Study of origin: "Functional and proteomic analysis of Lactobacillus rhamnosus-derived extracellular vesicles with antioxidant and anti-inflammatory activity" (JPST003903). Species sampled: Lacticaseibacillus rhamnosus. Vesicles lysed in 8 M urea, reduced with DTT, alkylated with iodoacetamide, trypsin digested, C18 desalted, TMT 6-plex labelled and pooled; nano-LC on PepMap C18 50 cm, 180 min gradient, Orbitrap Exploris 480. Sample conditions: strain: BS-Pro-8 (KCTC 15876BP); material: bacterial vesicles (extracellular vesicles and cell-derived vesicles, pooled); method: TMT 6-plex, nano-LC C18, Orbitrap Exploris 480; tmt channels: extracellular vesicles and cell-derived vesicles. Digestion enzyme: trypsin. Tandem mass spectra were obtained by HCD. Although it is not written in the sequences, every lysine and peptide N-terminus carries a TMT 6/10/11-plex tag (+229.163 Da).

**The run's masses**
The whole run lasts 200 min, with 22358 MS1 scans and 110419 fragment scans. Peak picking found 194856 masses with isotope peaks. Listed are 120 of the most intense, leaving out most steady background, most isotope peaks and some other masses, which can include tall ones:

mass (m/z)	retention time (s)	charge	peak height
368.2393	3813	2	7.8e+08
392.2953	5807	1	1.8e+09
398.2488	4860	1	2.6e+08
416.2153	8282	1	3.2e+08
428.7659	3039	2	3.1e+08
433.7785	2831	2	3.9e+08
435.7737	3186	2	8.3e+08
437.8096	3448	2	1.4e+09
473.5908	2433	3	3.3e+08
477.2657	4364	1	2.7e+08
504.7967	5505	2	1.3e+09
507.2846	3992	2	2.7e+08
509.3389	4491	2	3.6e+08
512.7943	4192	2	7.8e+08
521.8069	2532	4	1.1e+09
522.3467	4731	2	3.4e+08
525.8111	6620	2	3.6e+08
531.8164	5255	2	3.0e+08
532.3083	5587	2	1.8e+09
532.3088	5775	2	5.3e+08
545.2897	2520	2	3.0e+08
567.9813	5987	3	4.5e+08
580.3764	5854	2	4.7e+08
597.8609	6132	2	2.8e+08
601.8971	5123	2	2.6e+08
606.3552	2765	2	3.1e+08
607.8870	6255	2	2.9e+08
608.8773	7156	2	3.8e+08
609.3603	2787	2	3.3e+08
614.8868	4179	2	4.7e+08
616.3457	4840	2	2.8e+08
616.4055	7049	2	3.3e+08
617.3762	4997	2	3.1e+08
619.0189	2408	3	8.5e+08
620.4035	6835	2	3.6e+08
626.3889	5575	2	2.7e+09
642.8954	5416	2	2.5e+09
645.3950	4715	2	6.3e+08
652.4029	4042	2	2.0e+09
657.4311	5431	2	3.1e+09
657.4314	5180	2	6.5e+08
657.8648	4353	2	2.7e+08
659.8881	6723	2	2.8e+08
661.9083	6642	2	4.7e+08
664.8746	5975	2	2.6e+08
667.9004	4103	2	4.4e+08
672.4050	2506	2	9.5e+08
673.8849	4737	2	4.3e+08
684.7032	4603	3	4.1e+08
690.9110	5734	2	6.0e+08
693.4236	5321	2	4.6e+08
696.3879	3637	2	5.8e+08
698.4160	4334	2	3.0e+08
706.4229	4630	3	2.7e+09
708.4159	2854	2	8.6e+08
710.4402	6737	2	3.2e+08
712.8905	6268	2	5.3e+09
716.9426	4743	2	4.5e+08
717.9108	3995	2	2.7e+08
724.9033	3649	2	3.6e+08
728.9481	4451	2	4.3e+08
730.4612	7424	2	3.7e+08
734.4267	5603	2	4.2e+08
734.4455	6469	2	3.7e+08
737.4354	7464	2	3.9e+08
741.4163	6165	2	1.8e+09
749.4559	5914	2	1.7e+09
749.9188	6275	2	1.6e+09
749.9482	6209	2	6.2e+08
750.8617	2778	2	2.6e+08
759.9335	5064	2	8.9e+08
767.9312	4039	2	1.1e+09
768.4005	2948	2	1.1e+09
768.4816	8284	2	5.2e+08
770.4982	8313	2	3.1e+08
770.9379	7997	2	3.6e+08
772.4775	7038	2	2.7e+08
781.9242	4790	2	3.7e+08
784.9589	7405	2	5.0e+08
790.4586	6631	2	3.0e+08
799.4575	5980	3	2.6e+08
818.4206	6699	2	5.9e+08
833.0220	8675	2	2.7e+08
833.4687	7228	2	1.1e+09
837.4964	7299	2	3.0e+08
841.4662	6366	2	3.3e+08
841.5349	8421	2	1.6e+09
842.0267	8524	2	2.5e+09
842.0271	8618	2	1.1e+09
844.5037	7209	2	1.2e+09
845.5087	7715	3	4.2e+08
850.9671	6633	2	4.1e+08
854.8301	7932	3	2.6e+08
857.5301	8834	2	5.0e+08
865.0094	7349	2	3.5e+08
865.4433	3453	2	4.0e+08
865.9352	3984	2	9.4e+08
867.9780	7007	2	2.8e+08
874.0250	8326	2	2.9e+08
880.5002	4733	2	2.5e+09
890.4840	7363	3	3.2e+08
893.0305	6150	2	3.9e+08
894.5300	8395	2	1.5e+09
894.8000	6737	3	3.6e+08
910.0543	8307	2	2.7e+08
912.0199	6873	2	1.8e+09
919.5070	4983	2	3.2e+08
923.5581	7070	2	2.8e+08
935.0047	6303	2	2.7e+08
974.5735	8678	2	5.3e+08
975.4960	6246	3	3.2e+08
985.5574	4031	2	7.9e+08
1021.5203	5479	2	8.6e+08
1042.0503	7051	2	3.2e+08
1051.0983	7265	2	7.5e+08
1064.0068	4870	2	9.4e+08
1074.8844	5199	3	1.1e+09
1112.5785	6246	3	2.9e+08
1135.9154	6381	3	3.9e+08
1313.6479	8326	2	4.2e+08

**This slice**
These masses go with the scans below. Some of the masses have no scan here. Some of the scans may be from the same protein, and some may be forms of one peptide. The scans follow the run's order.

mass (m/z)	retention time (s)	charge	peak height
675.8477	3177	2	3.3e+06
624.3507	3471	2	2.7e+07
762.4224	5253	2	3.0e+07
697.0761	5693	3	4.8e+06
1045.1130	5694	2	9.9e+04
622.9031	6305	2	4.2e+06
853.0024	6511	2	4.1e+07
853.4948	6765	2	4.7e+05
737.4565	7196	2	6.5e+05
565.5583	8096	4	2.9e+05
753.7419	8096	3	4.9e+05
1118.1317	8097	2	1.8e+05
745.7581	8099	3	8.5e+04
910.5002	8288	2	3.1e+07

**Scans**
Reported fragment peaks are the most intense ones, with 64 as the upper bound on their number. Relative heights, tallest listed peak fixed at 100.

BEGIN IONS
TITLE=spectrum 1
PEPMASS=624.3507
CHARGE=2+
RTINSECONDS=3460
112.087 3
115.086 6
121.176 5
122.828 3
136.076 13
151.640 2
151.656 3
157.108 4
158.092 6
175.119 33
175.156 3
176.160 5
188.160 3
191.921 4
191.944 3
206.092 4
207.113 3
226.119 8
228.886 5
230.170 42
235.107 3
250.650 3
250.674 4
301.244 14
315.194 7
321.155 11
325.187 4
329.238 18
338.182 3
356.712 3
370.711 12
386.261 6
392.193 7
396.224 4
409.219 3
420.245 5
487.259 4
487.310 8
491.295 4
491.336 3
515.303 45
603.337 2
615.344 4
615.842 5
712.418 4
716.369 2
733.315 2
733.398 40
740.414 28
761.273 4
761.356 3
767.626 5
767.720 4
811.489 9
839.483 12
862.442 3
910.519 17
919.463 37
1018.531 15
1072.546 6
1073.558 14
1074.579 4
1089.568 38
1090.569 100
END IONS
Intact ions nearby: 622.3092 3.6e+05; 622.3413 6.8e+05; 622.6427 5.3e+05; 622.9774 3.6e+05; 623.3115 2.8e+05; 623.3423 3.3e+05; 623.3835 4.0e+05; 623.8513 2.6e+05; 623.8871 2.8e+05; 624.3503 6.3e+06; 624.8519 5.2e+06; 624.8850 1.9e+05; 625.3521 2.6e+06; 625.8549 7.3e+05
Interpreted peaks: 112.087 is imm(R-NH3), 136.076 is imm(Y), 157.108 is y1-H2O+, 158.092 is y1-NH3+, 175.119 is y1+, 207.113 is int(AY-CO), 226.119 is int(PQ), 230.170 is cleaved tag, 235.107 is int(AY), 301.244 is a1+, 321.155 is y2-NH3+, 325.187 is int(PQV), 329.238 is b1+, 338.182 is y2+, 386.261 is b2+, 392.193 is y3-NH3+, 396.224 is int(PQVA), 409.219 is y3+, 487.310 is a3+, 515.303 is b3+, 615.344 is precursor-H2O++, 615.842 is precursor-NH3++, 712.418 is a5+, 716.369 is y6-NH3+, 733.398 is y6+, 740.414 is b5+, 811.489 is a6+, 839.483 is b6+, 862.442 is y7+, 910.519 is b7+, 919.463 is y8+
Proposed sequence: VGEPQVAYR
Certainty: near certain
Protein: Elongation factor G (fusA, A0AAX0JZ08)

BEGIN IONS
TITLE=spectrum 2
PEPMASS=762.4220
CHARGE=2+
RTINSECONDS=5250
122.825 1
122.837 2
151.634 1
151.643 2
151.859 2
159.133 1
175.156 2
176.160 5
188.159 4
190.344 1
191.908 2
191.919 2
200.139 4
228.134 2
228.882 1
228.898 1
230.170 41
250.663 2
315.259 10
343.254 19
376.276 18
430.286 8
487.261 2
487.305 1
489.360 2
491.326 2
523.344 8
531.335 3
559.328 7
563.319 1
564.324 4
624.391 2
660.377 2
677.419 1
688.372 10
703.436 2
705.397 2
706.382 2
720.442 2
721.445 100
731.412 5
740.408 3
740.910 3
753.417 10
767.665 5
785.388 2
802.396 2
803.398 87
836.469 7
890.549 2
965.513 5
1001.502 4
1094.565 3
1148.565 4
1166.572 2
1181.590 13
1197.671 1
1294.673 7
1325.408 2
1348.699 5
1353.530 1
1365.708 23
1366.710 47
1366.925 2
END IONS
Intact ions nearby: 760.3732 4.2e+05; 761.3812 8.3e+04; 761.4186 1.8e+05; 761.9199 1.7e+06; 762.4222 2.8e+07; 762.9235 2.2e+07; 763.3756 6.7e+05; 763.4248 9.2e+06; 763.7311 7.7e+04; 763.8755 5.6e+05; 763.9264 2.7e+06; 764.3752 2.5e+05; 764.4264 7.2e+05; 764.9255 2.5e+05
Interpreted peaks: 230.170 is cleaved tag, 315.259 is a1+, 343.254 is b1+, 376.276 is y1+, 430.286 is b2+, 523.344 is y2+, 531.335 is a3+, 559.328 is b3+, 624.391 is y3+, 660.377 is a4+, 688.372 is b4+, 703.436 is y4-H2O+, 721.445 is y4+, 753.417 is precursor-H2O++, 785.388 is b5-H2O+, 803.398 is b5+, 836.469 is y5+, 965.513 is y6+, 1001.502 is b7+, 1094.565 is y7+, 1148.565 is b8+, 1181.590 is y8+
Proposed sequence: LSEEDPTFK
Certainty: near certain
Protein: Elongation factor G (fusA, A0AAX0JZ08)

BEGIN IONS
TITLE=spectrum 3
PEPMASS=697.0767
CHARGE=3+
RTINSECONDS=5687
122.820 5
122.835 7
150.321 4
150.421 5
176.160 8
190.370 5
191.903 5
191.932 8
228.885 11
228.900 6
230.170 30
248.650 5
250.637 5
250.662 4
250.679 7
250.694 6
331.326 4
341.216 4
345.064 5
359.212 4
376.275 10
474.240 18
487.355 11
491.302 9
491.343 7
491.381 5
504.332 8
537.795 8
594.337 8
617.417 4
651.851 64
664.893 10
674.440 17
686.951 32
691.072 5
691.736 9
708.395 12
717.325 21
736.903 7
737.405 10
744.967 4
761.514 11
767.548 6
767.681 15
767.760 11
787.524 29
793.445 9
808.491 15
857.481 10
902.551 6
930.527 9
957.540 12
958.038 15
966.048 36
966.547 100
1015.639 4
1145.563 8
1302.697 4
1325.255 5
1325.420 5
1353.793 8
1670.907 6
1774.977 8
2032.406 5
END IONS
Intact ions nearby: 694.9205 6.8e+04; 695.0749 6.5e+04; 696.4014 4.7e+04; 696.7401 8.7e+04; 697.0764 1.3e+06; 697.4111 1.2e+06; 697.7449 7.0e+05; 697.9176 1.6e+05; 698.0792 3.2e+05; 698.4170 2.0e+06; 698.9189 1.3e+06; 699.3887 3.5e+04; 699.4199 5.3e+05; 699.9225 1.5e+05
Interpreted peaks: 230.170 is cleaved tag, 359.212 is b1+, 376.275 is y1+, 474.240 is b2+, 504.332 is y2+, 537.795 is b5++, 594.337 is b6++, 617.417 is y3+, 651.851 is b7++, 674.440 is y4+, 686.951 is y8++, 691.072 is precursor-H2O+++, 708.395 is b8++, 717.325 is b4+, 736.903 is b9++, 737.405 is b9++ isotope, 787.524 is y5+, 793.445 is b10++, 808.491 is y10++, 857.481 is b11++, 902.551 is y6+, 1015.639 is y7+, 1302.697 is b7+
Proposed sequence: EDQDKLDIGLQK
Certainty: near certain
Protein: Elongation factor G (fusA, A0AAX0JZ08)

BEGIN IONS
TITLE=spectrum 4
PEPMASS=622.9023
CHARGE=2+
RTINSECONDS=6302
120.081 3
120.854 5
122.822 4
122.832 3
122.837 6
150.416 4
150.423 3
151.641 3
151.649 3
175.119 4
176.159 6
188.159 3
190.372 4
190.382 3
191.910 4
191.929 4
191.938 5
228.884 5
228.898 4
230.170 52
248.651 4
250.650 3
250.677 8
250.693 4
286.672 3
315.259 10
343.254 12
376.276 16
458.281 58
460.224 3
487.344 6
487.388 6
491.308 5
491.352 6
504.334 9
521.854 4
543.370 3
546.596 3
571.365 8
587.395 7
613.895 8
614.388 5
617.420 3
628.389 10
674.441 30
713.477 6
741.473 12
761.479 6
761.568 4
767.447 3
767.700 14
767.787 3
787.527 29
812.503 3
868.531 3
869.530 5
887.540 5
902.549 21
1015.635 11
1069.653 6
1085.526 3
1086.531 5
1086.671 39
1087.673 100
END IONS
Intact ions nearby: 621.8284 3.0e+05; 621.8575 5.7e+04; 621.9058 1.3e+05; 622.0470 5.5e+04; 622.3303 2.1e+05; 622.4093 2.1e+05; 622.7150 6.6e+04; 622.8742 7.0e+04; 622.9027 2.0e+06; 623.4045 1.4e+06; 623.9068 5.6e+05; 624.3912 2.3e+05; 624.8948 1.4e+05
Relative to scan 3, this peptide measures about 844.42 Da lighter. Recurring here: that scan's y1+, y2+, y3+, y4+, y5+ and y6+. Moved by the same mass: that scan's b7+ to 458.281 (b2+ here).
Interpreted peaks: 230.170 is cleaved tag, 315.259 is a1+, 343.254 is b1+, 376.276 is y1+, 458.281 is b2+, 504.334 is y2+, 543.370 is a3+, 571.365 is b3+, 613.895 is precursor-H2O++, 614.388 is precursor-NH3++, 617.420 is y3+, 628.389 is b4+, 674.441 is y4+, 713.477 is a5+, 741.473 is b5+, 787.527 is y5+, 869.530 is b6+, 902.549 is y6+
Proposed sequence: LDIGLQK
Certainty: near certain
Protein: Elongation factor G (fusA, A0AAX0JZ08)

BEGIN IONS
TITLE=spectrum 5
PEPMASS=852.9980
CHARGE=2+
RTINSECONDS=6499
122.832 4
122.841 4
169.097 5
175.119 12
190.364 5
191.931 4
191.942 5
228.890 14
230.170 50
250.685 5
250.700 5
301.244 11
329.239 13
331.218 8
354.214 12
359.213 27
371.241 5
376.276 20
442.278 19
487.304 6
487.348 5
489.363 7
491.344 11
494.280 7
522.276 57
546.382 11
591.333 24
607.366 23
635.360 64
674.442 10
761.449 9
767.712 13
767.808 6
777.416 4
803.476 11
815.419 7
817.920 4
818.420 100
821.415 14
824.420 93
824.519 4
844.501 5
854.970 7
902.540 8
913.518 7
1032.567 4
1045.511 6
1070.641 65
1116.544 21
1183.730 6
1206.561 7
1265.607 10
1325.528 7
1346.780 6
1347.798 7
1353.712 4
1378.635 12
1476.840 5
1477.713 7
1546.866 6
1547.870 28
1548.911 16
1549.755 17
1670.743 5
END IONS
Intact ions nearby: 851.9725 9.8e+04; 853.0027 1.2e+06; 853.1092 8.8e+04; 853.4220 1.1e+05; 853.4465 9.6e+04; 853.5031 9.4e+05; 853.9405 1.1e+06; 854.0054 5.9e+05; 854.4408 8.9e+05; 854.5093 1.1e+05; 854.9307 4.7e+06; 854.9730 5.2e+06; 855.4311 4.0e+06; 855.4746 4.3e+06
Interpreted peaks: 230.170 is cleaved tag, 331.218 is a1+, 359.213 is b1+, 376.276 is y1+, 487.304 is y7++, 489.363 is y2+, 494.280 is a2+, 522.276 is b2+, 546.382 is y3+, 607.366 is a3+, 635.360 is b3+, 674.442 is y4+, 803.476 is y5+, 844.501 is precursor-NH3++, 902.540 is y6+, 1070.641 is y8+, 1183.730 is y9+, 1346.780 is y10+
Proposed sequence: EYIPAVEQGLK
Certainty: near certain
Protein: Elongation factor G (fusA, A0AAX0JZ08)

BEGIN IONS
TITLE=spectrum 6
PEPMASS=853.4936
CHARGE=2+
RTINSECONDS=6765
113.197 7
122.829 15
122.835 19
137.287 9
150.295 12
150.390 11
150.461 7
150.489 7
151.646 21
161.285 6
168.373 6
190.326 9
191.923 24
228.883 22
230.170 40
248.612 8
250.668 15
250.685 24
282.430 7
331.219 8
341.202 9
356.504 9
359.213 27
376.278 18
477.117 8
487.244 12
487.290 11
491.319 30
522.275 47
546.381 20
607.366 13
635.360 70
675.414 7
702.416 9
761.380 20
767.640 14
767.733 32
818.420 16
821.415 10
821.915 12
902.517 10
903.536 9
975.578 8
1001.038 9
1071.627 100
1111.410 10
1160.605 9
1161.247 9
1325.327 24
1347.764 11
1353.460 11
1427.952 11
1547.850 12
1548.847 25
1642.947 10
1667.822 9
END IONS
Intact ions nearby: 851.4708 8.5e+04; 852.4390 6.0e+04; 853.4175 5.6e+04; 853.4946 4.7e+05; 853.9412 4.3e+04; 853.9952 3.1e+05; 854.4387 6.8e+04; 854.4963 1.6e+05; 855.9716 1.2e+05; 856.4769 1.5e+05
Compared with scan 5, the neutral mass is about 0.99 Da heavier. The peaks in common include scan 5's b1+, b2+, b3+, y1+ and y3+. Shifted by that mass: that scan's y6+ to 903.536, y8+ to 1071.627, y10+ to 1347.764.
Interpreted peaks: 230.170 is cleaved tag, 331.219 is a1+, 359.213 is b1+, 376.278 is y1+, 522.275 is b2+, 546.381 is y3+, 607.366 is a3+, 635.360 is b3+, 902.517 is b6+, 903.536 is y6+, 1071.627 is y8+, 1160.605 is b8+, 1347.764 is y10+
Proposed sequence: EYIPAVEQ(deam)GLK
Certainty: near certain
Protein: Elongation factor G (fusA, A0AAX0JZ08)

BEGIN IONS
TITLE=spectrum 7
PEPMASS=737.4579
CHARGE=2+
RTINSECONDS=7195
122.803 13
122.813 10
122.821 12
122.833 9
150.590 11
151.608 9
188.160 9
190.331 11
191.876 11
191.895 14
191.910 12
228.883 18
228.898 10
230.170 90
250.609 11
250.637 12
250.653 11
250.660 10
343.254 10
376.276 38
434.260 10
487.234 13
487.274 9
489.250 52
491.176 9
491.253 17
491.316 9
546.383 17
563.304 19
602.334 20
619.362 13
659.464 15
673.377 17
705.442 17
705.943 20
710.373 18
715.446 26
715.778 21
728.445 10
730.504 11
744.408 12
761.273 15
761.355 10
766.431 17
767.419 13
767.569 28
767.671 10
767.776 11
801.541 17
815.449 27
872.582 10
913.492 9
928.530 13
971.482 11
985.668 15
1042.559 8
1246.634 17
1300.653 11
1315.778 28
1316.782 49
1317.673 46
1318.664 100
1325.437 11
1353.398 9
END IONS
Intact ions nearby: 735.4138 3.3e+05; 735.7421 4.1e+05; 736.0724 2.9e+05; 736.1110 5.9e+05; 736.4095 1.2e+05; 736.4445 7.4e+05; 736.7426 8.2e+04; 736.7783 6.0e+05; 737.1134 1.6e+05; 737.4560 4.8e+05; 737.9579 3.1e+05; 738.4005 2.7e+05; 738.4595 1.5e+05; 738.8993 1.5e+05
Interpreted peaks: 230.170 is cleaved tag, 376.276 is y1+, 489.250 is b3+, 546.383 is y3+, 602.334 is b4+, 659.464 is y4+, 673.377 is b5+, 728.445 is precursor-H2O++, 730.504 is y5+, 744.408 is b6+, 801.541 is y6+, 815.449 is b7+, 872.582 is y7+, 928.530 is b8+, 985.668 is y8+
Proposed sequence: SGDIAAAIGLK
Certainty: near certain
Protein: Elongation factor G (fusA, A0AAX0JZ08)

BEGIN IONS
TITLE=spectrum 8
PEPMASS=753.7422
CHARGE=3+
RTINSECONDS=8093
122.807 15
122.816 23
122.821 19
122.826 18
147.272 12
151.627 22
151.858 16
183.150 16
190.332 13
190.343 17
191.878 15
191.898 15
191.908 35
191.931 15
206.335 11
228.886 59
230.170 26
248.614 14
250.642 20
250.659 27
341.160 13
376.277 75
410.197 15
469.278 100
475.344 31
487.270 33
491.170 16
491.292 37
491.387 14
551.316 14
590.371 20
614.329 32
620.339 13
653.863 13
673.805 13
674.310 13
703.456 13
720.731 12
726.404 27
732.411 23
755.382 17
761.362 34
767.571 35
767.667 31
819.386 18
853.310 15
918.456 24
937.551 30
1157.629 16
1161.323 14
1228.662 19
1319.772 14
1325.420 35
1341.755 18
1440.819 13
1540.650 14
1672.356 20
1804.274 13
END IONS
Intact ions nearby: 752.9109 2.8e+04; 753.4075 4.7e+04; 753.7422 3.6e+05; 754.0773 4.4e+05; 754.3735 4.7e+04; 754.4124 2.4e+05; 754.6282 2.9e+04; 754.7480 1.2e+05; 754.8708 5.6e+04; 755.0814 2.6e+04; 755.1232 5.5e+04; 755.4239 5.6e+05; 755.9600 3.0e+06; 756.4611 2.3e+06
Interpreted peaks: 230.170 is cleaved tag, 376.277 is y1+, 469.278 is y6++, 475.344 is y2+, 614.329 is y3+, 732.411 is precursor-CH4SO+++, 819.386 is b6+, 918.456 is b7+, 937.551 is y6+, 1157.629 is y8+, 1228.662 is y9+, 1341.755 is y10+, 1440.819 is y11+
Proposed sequence: EAM(ox)ANGVLAGYPLIDVK plus an aluminium ion in place of three protons (+23.958 Da), site not determined
Certainty: very likely
Protein: Elongation factor G (fusA, A0AAX0JZ08)

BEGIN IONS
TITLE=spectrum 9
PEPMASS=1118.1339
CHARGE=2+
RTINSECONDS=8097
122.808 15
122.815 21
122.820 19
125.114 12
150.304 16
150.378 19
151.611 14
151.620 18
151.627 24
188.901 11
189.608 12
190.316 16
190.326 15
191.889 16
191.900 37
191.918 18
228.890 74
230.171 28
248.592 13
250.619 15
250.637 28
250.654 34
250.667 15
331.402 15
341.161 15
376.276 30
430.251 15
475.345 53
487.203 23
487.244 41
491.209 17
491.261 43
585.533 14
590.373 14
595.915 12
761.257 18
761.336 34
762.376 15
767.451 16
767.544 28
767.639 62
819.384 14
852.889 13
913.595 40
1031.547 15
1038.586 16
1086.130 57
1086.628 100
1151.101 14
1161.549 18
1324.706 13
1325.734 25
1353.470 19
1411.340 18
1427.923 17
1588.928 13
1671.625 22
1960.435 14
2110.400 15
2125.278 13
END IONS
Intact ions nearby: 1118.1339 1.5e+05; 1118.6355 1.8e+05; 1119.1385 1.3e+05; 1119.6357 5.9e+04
Compared with scan 8, the neutral mass is about 23.95 Da lighter. Shared peaks include that scan's b6+, y1+ and y2+. Shifted by that mass: that scan's y3+ to 590.373, y6+ to 913.595.
Interpreted peaks: 230.171 is cleaved tag, 376.276 is y1+, 430.251 is b2+, 475.345 is y2+, 590.373 is y3+, 762.376 is b5+, 819.384 is b6+, 913.595 is y6+, 1031.547 is b8+, 1038.586 is b9-CH4SO+, 1086.130 is precursor-CH4SO++, 1086.628 is precursor-CH4SO++ isotope
Proposed sequence: EAM(ox)ANGVLAGYPLIDVK
Certainty: very likely
Protein: Elongation factor G (fusA, A0AAX0JZ08)

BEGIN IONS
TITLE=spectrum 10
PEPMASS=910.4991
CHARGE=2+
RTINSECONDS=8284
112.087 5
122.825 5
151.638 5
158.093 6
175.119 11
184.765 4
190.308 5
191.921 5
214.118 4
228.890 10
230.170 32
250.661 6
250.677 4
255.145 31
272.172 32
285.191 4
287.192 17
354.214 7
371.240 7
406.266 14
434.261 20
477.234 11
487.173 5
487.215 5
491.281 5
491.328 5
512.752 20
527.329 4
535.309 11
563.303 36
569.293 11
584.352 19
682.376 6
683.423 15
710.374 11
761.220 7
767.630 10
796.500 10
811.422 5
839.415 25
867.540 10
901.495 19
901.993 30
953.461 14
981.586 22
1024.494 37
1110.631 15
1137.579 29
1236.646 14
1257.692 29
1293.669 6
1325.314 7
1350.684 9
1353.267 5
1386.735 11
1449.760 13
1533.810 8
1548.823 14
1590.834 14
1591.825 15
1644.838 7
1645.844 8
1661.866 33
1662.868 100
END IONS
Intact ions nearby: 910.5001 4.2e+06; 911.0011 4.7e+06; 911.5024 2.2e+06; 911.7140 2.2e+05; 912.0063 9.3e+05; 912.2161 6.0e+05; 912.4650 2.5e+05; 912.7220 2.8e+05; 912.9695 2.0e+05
Interpreted peaks: 112.087 is imm(R-NH3), 158.093 is y1-NH3+, 175.119 is y1+, 214.118 is int(VGG), 230.170 is cleaved tag, 255.145 is y2-NH3+, 272.172 is y2+, 287.192 is b1+, 354.214 is y3-NH3+, 371.240 is y3+, 406.266 is a2+, 434.261 is b2+, 527.329 is y5+, 535.309 is a3+, 563.303 is b3+, 584.352 is y6+, 682.376 is a4+, 683.423 is y7+, 710.374 is b4+, 796.500 is y8+, 811.422 is a5+, 839.415 is b5+, 867.540 is y9+, 901.495 is precursor-H2O++, 901.993 is precursor-NH3++, 953.461 is b6+, 981.586 is y10+, 1024.494 is b7+, 1110.631 is y11+, 1137.579 is b8+, 1236.646 is b9+, 1257.692 is y12+, 1293.669 is b10+, 1350.684 is b11+, 1386.735 is y13+, 1449.760 is b12+, 1533.810 is y14+, 1548.823 is b13+
Proposed sequence: GFEFENAIVGGVVPR
Certainty: near certain
Protein: Elongation factor G (fusA, A0AAX0JZ08)

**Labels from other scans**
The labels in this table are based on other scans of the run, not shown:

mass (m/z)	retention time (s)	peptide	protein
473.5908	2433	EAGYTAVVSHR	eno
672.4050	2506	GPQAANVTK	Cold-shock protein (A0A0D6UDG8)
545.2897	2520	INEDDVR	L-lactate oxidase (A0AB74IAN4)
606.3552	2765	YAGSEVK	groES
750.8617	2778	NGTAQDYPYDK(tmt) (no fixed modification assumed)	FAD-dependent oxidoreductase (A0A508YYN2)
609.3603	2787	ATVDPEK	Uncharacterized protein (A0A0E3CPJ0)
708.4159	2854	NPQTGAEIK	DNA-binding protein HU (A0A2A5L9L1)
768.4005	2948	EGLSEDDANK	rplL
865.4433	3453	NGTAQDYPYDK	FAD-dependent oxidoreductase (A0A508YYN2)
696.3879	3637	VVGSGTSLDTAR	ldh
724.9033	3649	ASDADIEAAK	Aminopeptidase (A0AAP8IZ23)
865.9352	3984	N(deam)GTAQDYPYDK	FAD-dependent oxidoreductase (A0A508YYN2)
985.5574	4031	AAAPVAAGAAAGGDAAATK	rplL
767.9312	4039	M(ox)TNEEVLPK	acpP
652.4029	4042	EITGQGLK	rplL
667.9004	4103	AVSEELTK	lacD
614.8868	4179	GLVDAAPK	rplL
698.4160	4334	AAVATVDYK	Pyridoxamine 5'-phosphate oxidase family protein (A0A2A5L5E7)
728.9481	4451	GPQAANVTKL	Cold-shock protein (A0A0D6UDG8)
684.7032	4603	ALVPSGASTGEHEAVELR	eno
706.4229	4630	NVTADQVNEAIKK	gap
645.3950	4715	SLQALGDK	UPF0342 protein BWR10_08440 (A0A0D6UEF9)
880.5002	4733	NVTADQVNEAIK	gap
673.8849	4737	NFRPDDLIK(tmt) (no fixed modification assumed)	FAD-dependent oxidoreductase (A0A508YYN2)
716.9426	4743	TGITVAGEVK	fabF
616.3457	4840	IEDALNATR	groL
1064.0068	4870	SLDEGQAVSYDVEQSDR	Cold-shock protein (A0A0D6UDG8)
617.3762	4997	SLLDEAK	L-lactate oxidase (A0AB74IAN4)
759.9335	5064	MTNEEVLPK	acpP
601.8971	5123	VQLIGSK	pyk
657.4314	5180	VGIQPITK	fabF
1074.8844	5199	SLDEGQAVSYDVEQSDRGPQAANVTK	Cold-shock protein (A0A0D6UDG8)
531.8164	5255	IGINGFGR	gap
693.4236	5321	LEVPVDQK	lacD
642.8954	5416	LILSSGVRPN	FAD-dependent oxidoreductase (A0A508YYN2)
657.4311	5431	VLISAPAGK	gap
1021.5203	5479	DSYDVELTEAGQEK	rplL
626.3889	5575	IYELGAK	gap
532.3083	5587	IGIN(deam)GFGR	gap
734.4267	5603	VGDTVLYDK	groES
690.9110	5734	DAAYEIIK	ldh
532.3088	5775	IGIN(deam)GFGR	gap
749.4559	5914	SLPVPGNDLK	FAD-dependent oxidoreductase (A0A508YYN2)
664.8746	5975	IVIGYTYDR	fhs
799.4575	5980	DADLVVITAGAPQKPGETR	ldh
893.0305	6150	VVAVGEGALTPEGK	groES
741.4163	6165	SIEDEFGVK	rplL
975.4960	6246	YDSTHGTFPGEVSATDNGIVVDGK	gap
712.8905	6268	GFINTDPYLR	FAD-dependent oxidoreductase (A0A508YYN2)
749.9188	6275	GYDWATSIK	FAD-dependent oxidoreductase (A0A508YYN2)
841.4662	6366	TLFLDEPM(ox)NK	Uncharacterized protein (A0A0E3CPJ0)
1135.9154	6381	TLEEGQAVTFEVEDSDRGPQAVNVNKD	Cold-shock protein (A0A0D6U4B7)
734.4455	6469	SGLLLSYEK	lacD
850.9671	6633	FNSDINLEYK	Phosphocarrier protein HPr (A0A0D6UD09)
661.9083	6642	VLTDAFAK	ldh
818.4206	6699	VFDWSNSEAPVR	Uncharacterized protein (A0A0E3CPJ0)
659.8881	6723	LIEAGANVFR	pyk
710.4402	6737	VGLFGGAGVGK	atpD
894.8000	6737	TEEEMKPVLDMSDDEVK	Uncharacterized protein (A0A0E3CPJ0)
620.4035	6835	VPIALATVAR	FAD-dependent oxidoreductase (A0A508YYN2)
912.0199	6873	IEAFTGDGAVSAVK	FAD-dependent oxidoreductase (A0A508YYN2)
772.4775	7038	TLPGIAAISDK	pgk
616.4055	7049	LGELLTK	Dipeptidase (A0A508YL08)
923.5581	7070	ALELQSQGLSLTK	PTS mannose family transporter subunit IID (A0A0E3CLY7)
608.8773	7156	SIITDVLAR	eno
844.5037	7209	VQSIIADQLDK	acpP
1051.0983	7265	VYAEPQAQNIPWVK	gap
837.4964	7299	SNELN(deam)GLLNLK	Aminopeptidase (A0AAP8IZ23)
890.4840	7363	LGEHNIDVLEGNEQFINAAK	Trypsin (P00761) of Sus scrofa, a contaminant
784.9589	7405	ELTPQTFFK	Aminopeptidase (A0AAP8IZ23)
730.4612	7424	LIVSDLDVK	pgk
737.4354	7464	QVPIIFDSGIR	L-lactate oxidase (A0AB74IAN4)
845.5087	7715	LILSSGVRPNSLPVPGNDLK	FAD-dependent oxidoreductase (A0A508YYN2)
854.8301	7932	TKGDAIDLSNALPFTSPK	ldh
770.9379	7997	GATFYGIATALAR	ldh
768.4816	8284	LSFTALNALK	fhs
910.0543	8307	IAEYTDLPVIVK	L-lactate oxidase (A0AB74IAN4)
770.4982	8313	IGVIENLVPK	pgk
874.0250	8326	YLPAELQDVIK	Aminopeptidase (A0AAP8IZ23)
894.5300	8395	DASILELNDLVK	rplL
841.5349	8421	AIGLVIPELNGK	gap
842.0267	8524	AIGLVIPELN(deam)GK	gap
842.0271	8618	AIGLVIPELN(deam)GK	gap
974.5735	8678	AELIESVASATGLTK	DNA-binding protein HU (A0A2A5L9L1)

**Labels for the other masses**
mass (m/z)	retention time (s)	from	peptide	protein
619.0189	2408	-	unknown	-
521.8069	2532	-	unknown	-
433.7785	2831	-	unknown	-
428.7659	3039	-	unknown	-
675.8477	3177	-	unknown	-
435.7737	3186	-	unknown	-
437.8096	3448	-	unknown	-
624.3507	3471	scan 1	VGEPQVAYR	fusA
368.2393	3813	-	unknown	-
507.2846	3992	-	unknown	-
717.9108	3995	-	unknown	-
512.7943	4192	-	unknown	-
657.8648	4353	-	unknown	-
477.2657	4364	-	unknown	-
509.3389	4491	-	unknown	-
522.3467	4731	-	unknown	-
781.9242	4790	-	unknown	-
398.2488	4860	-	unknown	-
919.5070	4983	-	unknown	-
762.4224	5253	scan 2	LSEEDPTFK	fusA
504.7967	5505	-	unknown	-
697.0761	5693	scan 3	EDQDKLDIGLQK	fusA
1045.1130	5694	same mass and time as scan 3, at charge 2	EDQDKLDIGLQK	fusA
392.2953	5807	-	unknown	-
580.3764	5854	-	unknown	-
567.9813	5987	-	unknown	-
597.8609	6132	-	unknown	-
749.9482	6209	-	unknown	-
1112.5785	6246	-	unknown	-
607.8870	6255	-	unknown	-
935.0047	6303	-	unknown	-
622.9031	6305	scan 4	LDIGLQK	fusA
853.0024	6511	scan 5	EYIPAVEQGLK	fusA
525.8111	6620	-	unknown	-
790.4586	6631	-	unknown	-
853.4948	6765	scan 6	EYIPAVEQ(deam)GLK	fusA
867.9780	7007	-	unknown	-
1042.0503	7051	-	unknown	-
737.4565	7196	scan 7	SGDIAAAIGLK	fusA
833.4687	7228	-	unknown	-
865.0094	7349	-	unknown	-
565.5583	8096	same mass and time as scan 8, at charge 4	EAM(ox)ANGVLAGYPLIDVK and an aluminium ion in place of three protons (+23.958 Da), position not fixed by the fragments	fusA
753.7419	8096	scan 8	EAM(ox)ANGVLAGYPLIDVK with an aluminium ion in place of three protons (+23.958 Da) (unlocalised)	fusA
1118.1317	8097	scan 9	EAM(ox)ANGVLAGYPLIDVK	fusA
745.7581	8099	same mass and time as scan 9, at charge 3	EAM(ox)ANGVLAGYPLIDVK	fusA
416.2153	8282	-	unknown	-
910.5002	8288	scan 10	GFEFENAIVGGVVPR	fusA
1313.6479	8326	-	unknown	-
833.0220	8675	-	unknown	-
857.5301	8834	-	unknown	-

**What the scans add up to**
- Scans 1, 2, 3, 4, 5, 6, 7, 8, 9 and 10: 8 peptides of Elongation factor G (fusA, A0AAX0JZ08). These scans cover residues 373-383, 420-440, 477-485 and 523-565 of its 700 residues.